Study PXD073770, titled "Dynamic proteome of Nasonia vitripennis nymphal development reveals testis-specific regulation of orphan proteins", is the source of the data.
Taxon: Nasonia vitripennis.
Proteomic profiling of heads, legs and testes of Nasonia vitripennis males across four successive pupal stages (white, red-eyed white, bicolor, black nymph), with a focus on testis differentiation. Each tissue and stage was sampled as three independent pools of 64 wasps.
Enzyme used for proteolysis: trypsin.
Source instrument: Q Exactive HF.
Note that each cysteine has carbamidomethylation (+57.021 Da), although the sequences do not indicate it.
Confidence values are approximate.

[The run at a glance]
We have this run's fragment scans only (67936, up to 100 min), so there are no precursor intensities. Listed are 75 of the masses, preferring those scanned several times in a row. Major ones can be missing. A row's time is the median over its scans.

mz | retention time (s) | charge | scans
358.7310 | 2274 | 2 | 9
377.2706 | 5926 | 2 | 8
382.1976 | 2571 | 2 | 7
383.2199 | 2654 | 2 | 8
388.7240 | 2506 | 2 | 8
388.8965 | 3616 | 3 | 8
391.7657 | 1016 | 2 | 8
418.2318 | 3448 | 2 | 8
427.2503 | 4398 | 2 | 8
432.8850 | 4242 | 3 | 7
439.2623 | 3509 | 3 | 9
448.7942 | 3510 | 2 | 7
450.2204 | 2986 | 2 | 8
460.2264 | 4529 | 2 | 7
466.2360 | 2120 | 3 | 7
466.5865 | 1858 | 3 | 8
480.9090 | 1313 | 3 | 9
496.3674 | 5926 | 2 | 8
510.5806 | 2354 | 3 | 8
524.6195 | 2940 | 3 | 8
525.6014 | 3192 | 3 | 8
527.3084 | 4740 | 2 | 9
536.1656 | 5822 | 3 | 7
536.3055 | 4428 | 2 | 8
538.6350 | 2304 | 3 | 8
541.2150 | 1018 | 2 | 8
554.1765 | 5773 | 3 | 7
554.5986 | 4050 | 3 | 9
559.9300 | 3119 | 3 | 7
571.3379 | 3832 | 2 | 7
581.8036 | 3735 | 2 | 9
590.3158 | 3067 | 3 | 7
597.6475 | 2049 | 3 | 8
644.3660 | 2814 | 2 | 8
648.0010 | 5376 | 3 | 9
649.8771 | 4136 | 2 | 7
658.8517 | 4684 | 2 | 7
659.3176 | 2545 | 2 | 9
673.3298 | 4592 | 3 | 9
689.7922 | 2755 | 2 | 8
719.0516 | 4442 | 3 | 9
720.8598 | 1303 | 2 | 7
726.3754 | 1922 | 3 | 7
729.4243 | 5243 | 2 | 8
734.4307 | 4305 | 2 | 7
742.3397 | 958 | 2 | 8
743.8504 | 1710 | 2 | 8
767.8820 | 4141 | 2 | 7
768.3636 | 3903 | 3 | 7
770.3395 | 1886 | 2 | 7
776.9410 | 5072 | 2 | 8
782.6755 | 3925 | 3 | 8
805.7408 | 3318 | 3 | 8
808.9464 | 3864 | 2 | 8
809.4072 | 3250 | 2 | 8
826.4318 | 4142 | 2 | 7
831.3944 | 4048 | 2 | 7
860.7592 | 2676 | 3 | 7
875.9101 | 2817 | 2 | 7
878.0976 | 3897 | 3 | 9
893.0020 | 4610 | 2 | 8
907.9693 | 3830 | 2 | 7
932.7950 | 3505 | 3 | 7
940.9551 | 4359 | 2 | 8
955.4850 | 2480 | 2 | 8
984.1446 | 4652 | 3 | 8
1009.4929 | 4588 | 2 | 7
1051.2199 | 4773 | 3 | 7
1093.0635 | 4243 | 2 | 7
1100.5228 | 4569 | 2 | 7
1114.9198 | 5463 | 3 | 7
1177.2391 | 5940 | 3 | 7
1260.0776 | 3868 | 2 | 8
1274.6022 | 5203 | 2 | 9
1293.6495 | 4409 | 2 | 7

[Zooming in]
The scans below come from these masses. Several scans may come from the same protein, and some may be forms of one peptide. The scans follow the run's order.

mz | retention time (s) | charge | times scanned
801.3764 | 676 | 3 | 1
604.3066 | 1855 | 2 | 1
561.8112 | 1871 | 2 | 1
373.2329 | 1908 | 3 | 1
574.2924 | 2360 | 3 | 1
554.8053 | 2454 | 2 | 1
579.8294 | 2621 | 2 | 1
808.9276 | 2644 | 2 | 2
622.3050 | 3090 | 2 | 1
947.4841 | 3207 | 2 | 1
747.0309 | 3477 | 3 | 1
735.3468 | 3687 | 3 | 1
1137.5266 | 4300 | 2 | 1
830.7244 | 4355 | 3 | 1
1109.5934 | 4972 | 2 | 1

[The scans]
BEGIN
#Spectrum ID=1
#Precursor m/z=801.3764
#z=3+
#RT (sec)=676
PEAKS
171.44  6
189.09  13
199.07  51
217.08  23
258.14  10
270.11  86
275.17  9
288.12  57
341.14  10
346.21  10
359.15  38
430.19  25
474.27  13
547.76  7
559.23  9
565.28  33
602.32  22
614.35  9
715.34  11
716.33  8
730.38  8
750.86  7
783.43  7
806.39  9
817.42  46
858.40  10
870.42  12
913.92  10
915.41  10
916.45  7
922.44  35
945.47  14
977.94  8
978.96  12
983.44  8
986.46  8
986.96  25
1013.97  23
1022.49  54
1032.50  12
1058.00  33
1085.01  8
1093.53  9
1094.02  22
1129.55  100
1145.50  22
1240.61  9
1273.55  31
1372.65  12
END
Peak labels: 275.17 -> y2 +QK; 346.21 -> y3 +A; 474.27 -> y4 +Q; 602.32 -> y5 +Q; 730.38 -> y6 +Q; 817.42 -> y7 +S; 945.47 -> y8 +Q; 1032.50 -> y9 +S; 1129.55 -> y10 +P; 565.28 -> y10^2; 1372.65 -> y12 +DQ; 750.86 -> y13^2 +K; 922.44 -> y16^2 +SQQ; 986.96 -> y17^2 +E; 1022.49 -> y18^2 +A; 1058.00 -> y19^2 +A; 1093.53 -> y20^2 +A; 217.08 -> b2 +DT; 288.12 -> b3 +A; 359.15 -> b4 +A; 430.19 -> b5 +A; 559.23 -> b6 +E; 1145.50 -> b11; 1273.55 -> b12 +Q; 258.14 -> y2-17; 806.39 -> y14-17^2; 870.42 -> y15-17^2; 913.92 -> y16-17^2; 1013.97 -> y18-17^2; 1085.01 -> y20-17^2; 199.07 -> b2-18; 270.11 -> b3-18; 341.14 -> b4-18; 189.09 -> a2
ID: DTAAAESQQKDQPSQSQQQAQK
Probability: 99%
From: LSM12 anticodon-binding domain-containing protein (100120272, A0A7M7G878)

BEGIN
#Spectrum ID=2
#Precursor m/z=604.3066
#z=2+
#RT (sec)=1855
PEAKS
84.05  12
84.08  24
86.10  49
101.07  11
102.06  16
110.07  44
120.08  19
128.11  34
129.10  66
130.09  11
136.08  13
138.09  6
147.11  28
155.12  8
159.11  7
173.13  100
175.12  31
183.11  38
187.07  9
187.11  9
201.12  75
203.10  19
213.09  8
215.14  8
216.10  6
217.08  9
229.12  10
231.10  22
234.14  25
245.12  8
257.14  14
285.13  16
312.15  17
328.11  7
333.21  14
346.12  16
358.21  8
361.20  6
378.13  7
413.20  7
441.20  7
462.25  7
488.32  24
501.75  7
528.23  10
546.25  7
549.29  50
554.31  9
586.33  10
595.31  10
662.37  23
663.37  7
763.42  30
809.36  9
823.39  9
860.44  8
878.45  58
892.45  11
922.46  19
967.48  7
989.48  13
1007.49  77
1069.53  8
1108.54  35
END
Peak labels: 147.11 -> y1 +K; 234.14 -> y2 +S; 333.21 -> y3 +V; 462.25 -> y4 +E; 549.29 -> y5 +S; 662.37 -> y6 +I; 763.42 -> y7 +T; 878.45 -> y8 +D; 1007.49 -> y9 +E; 1108.54 -> y10 +T; 201.12 -> b2 +VT; 129.10 -> y1-18; 130.09 -> y1-17; 860.44 -> y8-18; 989.48 -> y9-18; 183.11 -> b2-18; 312.15 -> b3-18; 528.23 -> b5-18; 173.13 -> a2; 159.11 -> int. VS-28; 187.11 -> int. VS; 203.10 -> int. TE-28; 213.09 -> int. TE-18; 215.14 -> int. TI; 217.08 -> int. DT; 229.12 -> int. EV; 231.10 -> int. TE; 328.11 -> int. TED-18; 346.12 -> int. TED; 84.05 -> imm(E-18); 84.08 -> imm(K-17); 86.10 -> imm(L/I); 102.06 -> imm(E)
ID: VTEDTISEVSK
Probability: 99%
From: Arrestin C-terminal-like domain-containing protein (100115091, A0A7M7H7V9)

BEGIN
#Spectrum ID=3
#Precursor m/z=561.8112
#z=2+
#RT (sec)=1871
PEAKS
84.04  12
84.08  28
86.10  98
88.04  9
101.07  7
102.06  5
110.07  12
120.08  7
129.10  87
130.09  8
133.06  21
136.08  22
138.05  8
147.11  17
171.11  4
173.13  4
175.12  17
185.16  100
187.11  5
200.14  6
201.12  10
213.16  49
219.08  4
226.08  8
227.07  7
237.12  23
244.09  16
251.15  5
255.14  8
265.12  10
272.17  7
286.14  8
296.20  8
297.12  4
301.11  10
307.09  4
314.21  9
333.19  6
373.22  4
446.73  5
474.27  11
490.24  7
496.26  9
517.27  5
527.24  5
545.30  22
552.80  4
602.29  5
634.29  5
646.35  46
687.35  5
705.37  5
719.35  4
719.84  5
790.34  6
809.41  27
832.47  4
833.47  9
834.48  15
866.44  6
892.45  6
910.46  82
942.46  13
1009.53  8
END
Peak labels: 175.12 -> y1 +R; 272.17 -> y2 +P; 373.22 -> y3 +T; 474.27 -> y4 +T; 545.30 -> y5 +A; 646.35 -> y6 +T; 809.41 -> y7 +Y; 910.46 -> y8 +T; 1009.53 -> y9 +V; 213.16 -> b2 +IV; 314.21 -> b3 +T; 255.14 -> y2-17; 892.45 -> y8-18; 446.73 -> y8-18^2; 496.26 -> y9-18^2; 296.20 -> b3-18; 185.16 -> a2; 552.80 -> p-18^2; 173.13 -> int. VT-28; 201.12 -> int. VT; 237.12 -> int. TY-28; 265.12 -> int. TY; 86.10 -> imm(L/I); 136.08 -> imm(Y)
ID: IVTYTATTPR
Probability: 99%
From: Arrestin C-terminal-like domain-containing protein (100115091, A0A7M7H7V9)

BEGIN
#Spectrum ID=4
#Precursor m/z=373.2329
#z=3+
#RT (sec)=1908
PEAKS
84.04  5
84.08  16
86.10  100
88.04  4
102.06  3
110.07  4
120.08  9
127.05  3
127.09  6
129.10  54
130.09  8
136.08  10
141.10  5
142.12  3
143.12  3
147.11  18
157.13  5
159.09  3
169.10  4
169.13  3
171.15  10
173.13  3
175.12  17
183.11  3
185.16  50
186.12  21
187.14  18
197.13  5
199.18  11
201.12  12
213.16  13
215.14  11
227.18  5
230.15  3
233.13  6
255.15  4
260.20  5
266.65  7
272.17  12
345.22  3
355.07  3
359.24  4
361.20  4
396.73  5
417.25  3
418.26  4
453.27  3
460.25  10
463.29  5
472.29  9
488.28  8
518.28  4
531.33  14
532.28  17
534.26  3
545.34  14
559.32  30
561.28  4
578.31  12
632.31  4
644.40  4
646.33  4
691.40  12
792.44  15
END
Peak labels: 147.11 -> y1 +K; 463.29 -> y4 +STK; 578.31 -> y5 +D; 691.40 -> y6 +I; 792.44 -> y7 +T; 396.73 -> y7^2; 453.27 -> y8^2 +L; 213.16 -> b2 +VI; 129.10 -> y1-18; 130.09 -> y1-17; 561.28 -> y5-17; 185.16 -> a2; 84.08 -> imm(K-17); 86.10 -> imm(L/I); 88.04 -> imm(D)
ID: VILTIDSTKK
Probability: 99%
From: Arrestin C-terminal-like domain-containing protein (100115091, A0A7M7H7V9)

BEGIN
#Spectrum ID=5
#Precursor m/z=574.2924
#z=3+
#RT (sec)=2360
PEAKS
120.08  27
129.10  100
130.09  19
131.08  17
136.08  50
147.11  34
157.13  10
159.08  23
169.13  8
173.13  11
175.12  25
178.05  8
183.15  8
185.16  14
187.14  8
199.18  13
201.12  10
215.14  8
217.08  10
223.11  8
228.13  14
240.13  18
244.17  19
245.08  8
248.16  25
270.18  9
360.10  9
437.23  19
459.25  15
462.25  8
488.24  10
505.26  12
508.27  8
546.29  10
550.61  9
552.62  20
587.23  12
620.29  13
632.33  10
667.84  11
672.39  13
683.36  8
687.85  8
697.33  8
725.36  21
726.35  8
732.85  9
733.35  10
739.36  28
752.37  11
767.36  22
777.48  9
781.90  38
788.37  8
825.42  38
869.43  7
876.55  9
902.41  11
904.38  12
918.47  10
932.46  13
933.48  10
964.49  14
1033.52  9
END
Peak labels: 147.11 -> y1 +K; 248.16 -> y2 +T; 505.26 -> y4 +QE; 620.29 -> y5 +D; 767.36 -> y6 +F; 667.84 -> y10^2; 725.36 -> y11^2 +D; 781.90 -> y12^2 +L; 825.42 -> y13^2 +S; 550.61 -> y13^3; 159.08 -> b2 +AS; 129.10 -> y1-18; 130.09 -> y1-17; 488.24 -> y4-17; 131.08 -> a2; 244.17 -> a3; 462.25 -> int. WKF; 120.08 -> imm(F)
ID: ASLDRPWKFDQETK
Probability: 99%
From: Arrestin C-terminal-like domain-containing protein (100115091, A0A7M7H7V9)

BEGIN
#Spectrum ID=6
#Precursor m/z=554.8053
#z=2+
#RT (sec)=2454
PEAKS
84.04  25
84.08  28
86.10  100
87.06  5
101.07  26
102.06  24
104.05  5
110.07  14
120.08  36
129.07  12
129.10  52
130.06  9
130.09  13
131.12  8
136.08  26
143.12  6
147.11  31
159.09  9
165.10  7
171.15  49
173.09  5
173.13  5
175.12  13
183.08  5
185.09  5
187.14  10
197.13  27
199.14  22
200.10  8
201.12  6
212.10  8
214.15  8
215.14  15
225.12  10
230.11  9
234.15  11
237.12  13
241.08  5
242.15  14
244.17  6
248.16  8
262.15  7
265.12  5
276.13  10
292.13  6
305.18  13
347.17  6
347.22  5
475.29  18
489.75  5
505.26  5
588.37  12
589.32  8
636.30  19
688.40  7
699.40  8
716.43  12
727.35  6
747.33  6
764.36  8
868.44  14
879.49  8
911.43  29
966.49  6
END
Peak labels: 147.11 -> y1 +K; 305.18 -> y3 +SA; 475.29 -> y5 +GI; 588.37 -> y6 +I; 716.43 -> y7 +Q; 879.49 -> y8 +Y; 129.07 -> b2 +GA; 230.11 -> b3 +T; 129.10 -> y1-18; 130.09 -> y1-17; 201.12 -> y2-17; 699.40 -> y7-17; 212.10 -> b3-18; 101.07 -> a2; 84.04 -> imm(Q-17); 84.08 -> imm(K-17); 86.10 -> imm(L/I); 136.08 -> imm(Y)
ID: GATYQIGISAK
Probability: 99%
From: protein-tyrosine-phosphatase (100121514, A0A7M7G744)
Further peaks fit a co-eluting peptide: VVFQMEQTK, 2+, precursor 555.28. Ions: 199.14 -> b2; 248.16 -> y2; 505.26 -> y4; 636.30 -> y5; 764.36 -> y6; 911.43 -> y7

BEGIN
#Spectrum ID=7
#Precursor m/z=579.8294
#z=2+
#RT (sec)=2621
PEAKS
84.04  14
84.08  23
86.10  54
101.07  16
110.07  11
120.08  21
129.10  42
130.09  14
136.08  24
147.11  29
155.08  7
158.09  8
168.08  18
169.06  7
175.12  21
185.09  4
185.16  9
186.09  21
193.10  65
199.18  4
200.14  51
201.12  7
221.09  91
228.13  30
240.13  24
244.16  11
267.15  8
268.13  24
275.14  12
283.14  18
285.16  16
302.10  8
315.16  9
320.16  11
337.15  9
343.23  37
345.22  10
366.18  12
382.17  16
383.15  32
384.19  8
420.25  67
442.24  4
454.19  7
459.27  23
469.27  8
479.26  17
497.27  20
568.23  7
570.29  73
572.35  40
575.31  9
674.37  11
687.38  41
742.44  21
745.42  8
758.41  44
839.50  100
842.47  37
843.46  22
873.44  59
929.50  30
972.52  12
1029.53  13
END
Peak labels: 147.11 -> y1 +K; 343.23 -> y3 +PV; 742.44 -> y7; 839.50 -> y8 +P; 420.25 -> y8^2; 221.09 -> b2 +GY; 320.16 -> b3 +V; 129.10 -> y1-18; 130.09 -> y1-17; 193.10 -> a2; 283.14 -> int. PGQ; 384.19 -> int. PGQT; 497.27 -> int. PGQTI; 84.04 -> imm(Q-17); 84.08 -> imm(K-17); 86.10 -> imm(L/I); 101.07 -> imm(Q); 136.08 -> imm(Y)
ID: GYVPGQTIPVK
Probability: 99%
From: Arrestin C-terminal-like domain-containing protein (100115091, A0A7M7H7V9)
Further peaks fit a co-eluting peptide: QGVDADINGLR, 2+, precursor 579.30. Ions: 175.12 -> y1; 186.09 -> b2; 285.16 -> b3; 345.22 -> y3; 459.27 -> y4; 572.35 -> y5; 687.38 -> y6; 758.41 -> y7; 873.44 -> y8; 1029.53 -> y10

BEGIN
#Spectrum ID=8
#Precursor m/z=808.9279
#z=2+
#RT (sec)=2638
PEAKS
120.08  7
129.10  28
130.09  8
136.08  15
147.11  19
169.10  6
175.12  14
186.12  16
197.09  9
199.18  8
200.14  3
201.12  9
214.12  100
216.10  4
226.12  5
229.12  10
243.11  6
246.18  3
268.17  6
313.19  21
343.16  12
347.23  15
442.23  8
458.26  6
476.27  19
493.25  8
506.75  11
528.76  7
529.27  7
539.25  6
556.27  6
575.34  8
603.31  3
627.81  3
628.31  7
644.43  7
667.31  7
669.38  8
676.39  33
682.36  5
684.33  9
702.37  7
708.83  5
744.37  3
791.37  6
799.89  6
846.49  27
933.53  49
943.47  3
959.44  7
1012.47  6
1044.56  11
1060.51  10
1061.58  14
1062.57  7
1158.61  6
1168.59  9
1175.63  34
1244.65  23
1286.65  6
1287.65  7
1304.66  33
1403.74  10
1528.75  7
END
Peak labels: 147.11 -> y1 +K; 246.18 -> y2 +V; 347.23 -> y3 +T; 476.27 -> y4 +E; 575.34 -> y5 +V; 676.39 -> y6 +T; 846.49 -> y8 +GI; 933.53 -> y9 +S; 1061.58 -> y10 +Q; 1175.63 -> y11 +N; 1304.66 -> y12 +E; 1403.74 -> y13 +V; 702.37 -> y13^2; 214.12 -> b2 +VN; 313.19 -> b3 +V; 442.23 -> b4 +E; 556.27 -> b5 +N; 684.33 -> b6 +Q; 129.10 -> y1-18; 130.09 -> y1-17; 458.26 -> y4-18; 1044.56 -> y10-17; 1158.61 -> y11-17; 1286.65 -> y12-18; 1287.65 -> y12-17; 197.09 -> b2-17; 539.25 -> b5-17; 667.31 -> b6-17; 186.12 -> a2; 201.12 -> int. TV; 216.10 -> int. QS; 229.12 -> int. VE; 243.11 -> int. NQ; 343.16 -> int. NVE
ID: VNVENQSGITVETVK
Probability: 99%
From: Arrestin C-terminal-like domain-containing protein (100115091, A0A7M7H7V9)

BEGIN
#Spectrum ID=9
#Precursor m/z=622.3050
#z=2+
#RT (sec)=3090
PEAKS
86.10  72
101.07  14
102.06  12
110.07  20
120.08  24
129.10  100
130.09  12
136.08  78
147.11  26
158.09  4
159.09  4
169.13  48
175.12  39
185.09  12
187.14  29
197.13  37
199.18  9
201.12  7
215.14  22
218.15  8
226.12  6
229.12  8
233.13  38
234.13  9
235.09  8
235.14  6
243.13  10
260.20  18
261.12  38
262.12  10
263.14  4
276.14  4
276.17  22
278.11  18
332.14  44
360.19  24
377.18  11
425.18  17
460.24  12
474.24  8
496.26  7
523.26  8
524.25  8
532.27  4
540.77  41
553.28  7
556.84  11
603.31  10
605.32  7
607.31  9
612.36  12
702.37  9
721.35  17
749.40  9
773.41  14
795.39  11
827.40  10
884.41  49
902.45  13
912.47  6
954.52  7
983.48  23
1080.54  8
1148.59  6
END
Peak labels: 235.09 -> y2 +SE; 332.14 -> y3 +P; 460.24 -> y4 +K; 607.31 -> y5 +F; 721.35 -> y6 +N; 884.41 -> y7 +Y; 983.48 -> y8 +V; 1080.54 -> y9 +P; 540.77 -> y9^2; 261.12 -> b2 +YP; 360.19 -> b3 +V; 523.26 -> b4 +Y; 912.47 -> b7 +NFK; 496.26 -> b8-18^2; 233.13 -> a2; 377.18 -> int. VYN; 425.18 -> int. YNF; 474.24 -> int. PVYN; 524.25 -> int. VYNF; 553.28 -> int. YNFK; 749.40 -> int. PVYNFK; 102.06 -> imm(E); 120.08 -> imm(F); 136.08 -> imm(Y)
ID: YPVYNFKPSE
Probability: 99%
From: Arrestin C-terminal-like domain-containing protein (100115091, A0A7M7H7V9)

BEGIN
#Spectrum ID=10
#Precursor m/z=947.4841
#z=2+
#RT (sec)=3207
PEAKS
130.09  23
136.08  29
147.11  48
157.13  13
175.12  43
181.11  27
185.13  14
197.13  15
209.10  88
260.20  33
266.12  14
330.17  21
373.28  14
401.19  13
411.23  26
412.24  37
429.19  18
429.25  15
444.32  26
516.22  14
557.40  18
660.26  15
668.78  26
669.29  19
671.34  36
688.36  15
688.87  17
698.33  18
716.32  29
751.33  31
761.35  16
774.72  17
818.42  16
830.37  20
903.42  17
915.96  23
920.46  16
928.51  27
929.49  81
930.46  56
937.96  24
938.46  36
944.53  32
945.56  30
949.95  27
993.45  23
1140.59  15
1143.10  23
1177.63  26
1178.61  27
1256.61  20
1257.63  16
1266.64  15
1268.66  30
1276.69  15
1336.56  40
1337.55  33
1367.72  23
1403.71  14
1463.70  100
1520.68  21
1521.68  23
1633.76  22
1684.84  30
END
Peak labels: 147.11 -> y1 +K; 260.20 -> y2 +I; 373.28 -> y3 +L; 444.32 -> y4 +A; 557.40 -> y5 +I; 1177.63 -> y10; 1276.69 -> y11 +V; 1684.84 -> y15; 209.10 -> b2 +HA; 266.12 -> b3 +G; 429.19 -> b4 +Y; 516.22 -> b5 +S; 716.32 -> b7 +TV; 830.37 -> b8 +N; 993.45 -> b9 +Y; 1336.56 -> b12 +NND; 668.78 -> b12^2; 1520.68 -> b14 +IA; 1633.76 -> b15 +L; 130.09 -> y1-17; 698.33 -> b7-18; 660.26 -> b12-17^2; 181.11 -> a2; 401.19 -> a4; 937.96 -> p-18^2; 938.46 -> p-17^2; 157.13 -> int. IA-28; 185.13 -> int. IA; 136.08 -> imm(Y); 1521.68 -> b14 M+1
ID: HAGYSTVNYNNDIALIK at M+1
Probability: 99%
From: Peptidase S1 domain-containing protein (100116990, A0A7M6UDR1)

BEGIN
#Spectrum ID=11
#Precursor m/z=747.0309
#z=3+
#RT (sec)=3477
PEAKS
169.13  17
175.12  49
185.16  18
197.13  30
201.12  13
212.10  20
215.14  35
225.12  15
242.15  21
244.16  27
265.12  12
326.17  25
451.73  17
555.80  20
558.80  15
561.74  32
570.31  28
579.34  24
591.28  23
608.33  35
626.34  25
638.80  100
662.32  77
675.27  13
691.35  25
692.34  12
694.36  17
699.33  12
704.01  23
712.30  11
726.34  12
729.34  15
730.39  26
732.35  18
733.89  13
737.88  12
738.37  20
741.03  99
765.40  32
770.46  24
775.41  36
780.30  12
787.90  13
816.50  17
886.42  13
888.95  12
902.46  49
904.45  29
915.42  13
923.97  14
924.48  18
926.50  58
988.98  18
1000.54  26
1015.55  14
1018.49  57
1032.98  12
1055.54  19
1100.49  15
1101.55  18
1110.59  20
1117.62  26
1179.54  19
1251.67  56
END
Peak labels: -
ID: not identified

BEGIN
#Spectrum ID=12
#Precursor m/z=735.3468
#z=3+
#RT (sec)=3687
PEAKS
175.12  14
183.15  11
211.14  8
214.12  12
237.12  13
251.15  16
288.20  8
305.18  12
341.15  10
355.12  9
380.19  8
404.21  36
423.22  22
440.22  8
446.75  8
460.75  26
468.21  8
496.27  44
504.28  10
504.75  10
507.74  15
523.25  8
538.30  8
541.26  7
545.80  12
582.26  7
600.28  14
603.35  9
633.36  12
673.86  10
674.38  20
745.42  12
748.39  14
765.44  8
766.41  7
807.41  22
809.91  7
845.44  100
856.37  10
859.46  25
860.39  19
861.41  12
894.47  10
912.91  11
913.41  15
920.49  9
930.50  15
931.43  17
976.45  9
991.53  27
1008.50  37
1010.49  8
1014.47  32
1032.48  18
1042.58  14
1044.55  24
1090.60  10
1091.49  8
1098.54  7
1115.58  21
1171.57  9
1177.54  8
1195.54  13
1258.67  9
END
Peak labels: 305.18 -> y3 +TGK; 633.36 -> y6 +QTV; 748.39 -> y7 +D; 845.44 -> y8 +P; 423.22 -> y8^2; 1008.50 -> y9 +Y; 504.75 -> y9^2; 1171.57 -> y10 +Y; 251.15 -> b2 +IH; 600.28 -> b5 +FDS; 860.39 -> b7 +PY; 931.43 -> b8 +A; 1032.48 -> b9 +T; 1195.54 -> b10 +Y; 582.26 -> b5-18; 913.41 -> b8-18; 1014.47 -> b9-18; 507.74 -> b9-18^2; 1177.54 -> b10-18; 341.15 -> int. PDQ; 541.26 -> int. PDQTV
ID: IHFDSPYATYYPDQTVTGK at M+1
Probability: 99%
From: Arrestin C-terminal-like domain-containing protein (100115091, A0A7M7H7V9)

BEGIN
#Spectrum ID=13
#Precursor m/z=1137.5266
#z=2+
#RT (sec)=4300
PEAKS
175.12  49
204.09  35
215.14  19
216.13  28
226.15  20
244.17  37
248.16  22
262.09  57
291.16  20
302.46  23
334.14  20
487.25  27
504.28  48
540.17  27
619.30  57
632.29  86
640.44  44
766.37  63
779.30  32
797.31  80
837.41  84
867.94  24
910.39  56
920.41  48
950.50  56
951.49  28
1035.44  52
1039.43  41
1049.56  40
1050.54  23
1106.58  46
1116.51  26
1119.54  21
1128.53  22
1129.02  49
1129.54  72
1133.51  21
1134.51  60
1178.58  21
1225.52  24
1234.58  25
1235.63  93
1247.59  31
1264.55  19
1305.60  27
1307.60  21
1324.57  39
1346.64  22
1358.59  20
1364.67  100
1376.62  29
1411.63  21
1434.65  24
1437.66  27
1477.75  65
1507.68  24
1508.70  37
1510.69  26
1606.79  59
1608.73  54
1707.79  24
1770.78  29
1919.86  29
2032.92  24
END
Peak labels: 248.16 -> y2 +TK; 504.28 -> y4 +QQ; 619.30 -> y5 +D; 766.37 -> y6 +F; 837.41 -> y7 +A; 950.50 -> y8 +L; 1049.56 -> y9 +V; 1178.58 -> y10 +E; 1235.63 -> y11 +G; 1364.67 -> y12 +E; 1477.75 -> y13 +I; 1606.79 -> y14 +E; 867.94 -> y15^2 +K; 262.09 -> b2 +TC; 540.17 -> b4 +YD; 797.31 -> b6 +KE; 910.39 -> b7 +I; 1039.43 -> b8 +E; 1225.52 -> b10 +GE; 1324.57 -> b11 +V; 1437.66 -> b12 +L; 1508.70 -> b13 +A; 1770.78 -> b15 +FD; 487.25 -> y4-17; 1346.64 -> y12-18; 779.30 -> b6-18; 1128.53 -> p-18^2; 1129.02 -> p-17^2; 334.14 -> int. AFD
ID: TCYDKEIEGEVLAFDQQTK
Probability: 90%
From: LSM12 anticodon-binding domain-containing protein (100120272, A0A7M7G878)

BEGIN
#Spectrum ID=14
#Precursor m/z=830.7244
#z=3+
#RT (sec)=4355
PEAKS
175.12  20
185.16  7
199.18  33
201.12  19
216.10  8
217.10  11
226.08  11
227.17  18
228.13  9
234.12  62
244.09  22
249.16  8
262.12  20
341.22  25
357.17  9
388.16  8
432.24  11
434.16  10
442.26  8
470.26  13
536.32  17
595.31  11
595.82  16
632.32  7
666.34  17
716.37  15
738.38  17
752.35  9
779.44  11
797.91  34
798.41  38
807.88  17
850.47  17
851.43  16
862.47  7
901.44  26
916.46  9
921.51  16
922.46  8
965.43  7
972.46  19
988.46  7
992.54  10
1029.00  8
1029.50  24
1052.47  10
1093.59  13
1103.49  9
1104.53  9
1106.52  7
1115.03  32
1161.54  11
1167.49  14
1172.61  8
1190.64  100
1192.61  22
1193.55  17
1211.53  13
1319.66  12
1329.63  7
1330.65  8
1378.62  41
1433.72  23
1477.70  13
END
Peak labels: 175.12 -> y1 +R; 536.32 -> y4 +YVV; 738.38 -> y6 +SD; 901.44 -> y7 +Y; 1029.50 -> y8 +Q; 1378.62 -> y11 +GEY; 1477.70 -> y12 +V; 807.88 -> y13^2 +H; 972.46 -> y16^2 +TVE; 1029.00 -> y17^2 +I; 1115.03 -> y19^2 +GD; 262.12 -> b2 +NF; 434.16 -> b4 +GD; 1106.52 -> y19-17^2; 234.12 -> a2
ID: NFGDITVEHVGEYQYSDYVVR
Probability: 99%
From: protein-tyrosine-phosphatase (100121514, A0A7M7G744)

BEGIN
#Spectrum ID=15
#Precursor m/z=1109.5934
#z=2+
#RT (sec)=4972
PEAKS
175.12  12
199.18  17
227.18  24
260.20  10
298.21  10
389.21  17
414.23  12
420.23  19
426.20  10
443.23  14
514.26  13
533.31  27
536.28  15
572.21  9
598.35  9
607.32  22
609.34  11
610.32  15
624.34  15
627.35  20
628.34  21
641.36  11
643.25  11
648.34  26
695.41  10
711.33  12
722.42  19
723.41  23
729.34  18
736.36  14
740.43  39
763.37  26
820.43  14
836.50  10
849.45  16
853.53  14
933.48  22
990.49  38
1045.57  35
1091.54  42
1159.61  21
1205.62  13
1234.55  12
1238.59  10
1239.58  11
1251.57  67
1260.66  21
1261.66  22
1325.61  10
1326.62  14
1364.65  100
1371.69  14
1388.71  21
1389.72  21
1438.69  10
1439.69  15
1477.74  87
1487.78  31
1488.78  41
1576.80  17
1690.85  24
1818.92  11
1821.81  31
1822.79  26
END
Peak labels: -
ID: none found
Part of the spectrum fits: GSLEDQVVQTNPVLEAFGNAK, 2+, precursor 1108.56. Ions: 389.21 -> y4; 536.28 -> y5; 607.32 -> y6; 729.34 -> b7; 736.36 -> y7; 849.45 -> y8; 1045.57 -> y10; 1159.61 -> y11; 1260.66 -> y12; 1388.71 -> y13; 1487.78 -> y14

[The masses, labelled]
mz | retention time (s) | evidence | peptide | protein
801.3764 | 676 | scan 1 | DTAAAESQQKDQPSQSQQQAQK | LSM12 anticodon-binding domain-containing protein (A0A7M7G878)
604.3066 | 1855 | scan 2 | VTEDTISEVSK | Arrestin C-terminal-like domain-containing protein (A0A7M7H7V9)
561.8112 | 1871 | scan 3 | IVTYTATTPR | Arrestin C-terminal-like domain-containing protein (A0A7M7H7V9)
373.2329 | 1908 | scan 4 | VILTIDSTKK | Arrestin C-terminal-like domain-containing protein (A0A7M7H7V9)
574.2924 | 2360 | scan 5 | ASLDRPWKFDQETK | Arrestin C-terminal-like domain-containing protein (A0A7M7H7V9)
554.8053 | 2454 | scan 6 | GATYQIGISAK | protein-tyrosine-phosphatase (A0A7M7G744)
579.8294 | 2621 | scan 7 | GYVPGQTIPVK | Arrestin C-terminal-like domain-containing protein (A0A7M7H7V9)
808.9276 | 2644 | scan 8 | VNVENQSGITVETVK | Arrestin C-terminal-like domain-containing protein (A0A7M7H7V9)
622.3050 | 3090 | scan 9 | YPVYNFKPSE | Arrestin C-terminal-like domain-containing protein (A0A7M7H7V9)
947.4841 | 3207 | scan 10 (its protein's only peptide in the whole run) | HAGYSTVNYNNDIALIK at M+1 | Peptidase S1 domain-containing protein (A0A7M6UDR1) (rests on one peptide)
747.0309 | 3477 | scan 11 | unassigned | -
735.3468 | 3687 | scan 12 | IHFDSPYATYYPDQTVTGK at M+1 | Arrestin C-terminal-like domain-containing protein (A0A7M7H7V9)
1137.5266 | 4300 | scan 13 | TCYDKEIEGEVLAFDQQTK | LSM12 anticodon-binding domain-containing protein (A0A7M7G878)
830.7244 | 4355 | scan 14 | NFGDITVEHVGEYQYSDYVVR | protein-tyrosine-phosphatase (A0A7M7G744)
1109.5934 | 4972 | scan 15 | unassigned | -

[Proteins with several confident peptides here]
- Scans 1 and 13: 2 peptides of LSM12 anticodon-binding domain-containing protein (100120272, A0A7M7G878). These scans cover residues 18-36 and 173-194 of its 199 residues.
- Scans 2, 3, 4, 5, 7, 8, 9 and 12: 8 peptides of Arrestin C-terminal-like domain-containing protein (100115091, A0A7M7H7V9). These scans cover residues 8-36, 130-143, 192-217, 223-232, 237-247 and 400-409 of its 409 residues.
- Scans 6 and 14: 2 peptides of protein-tyrosine-phosphatase (100121514, A0A7M7G744). These scans cover residues 291-301 and 994-1014 of its 1433 residues.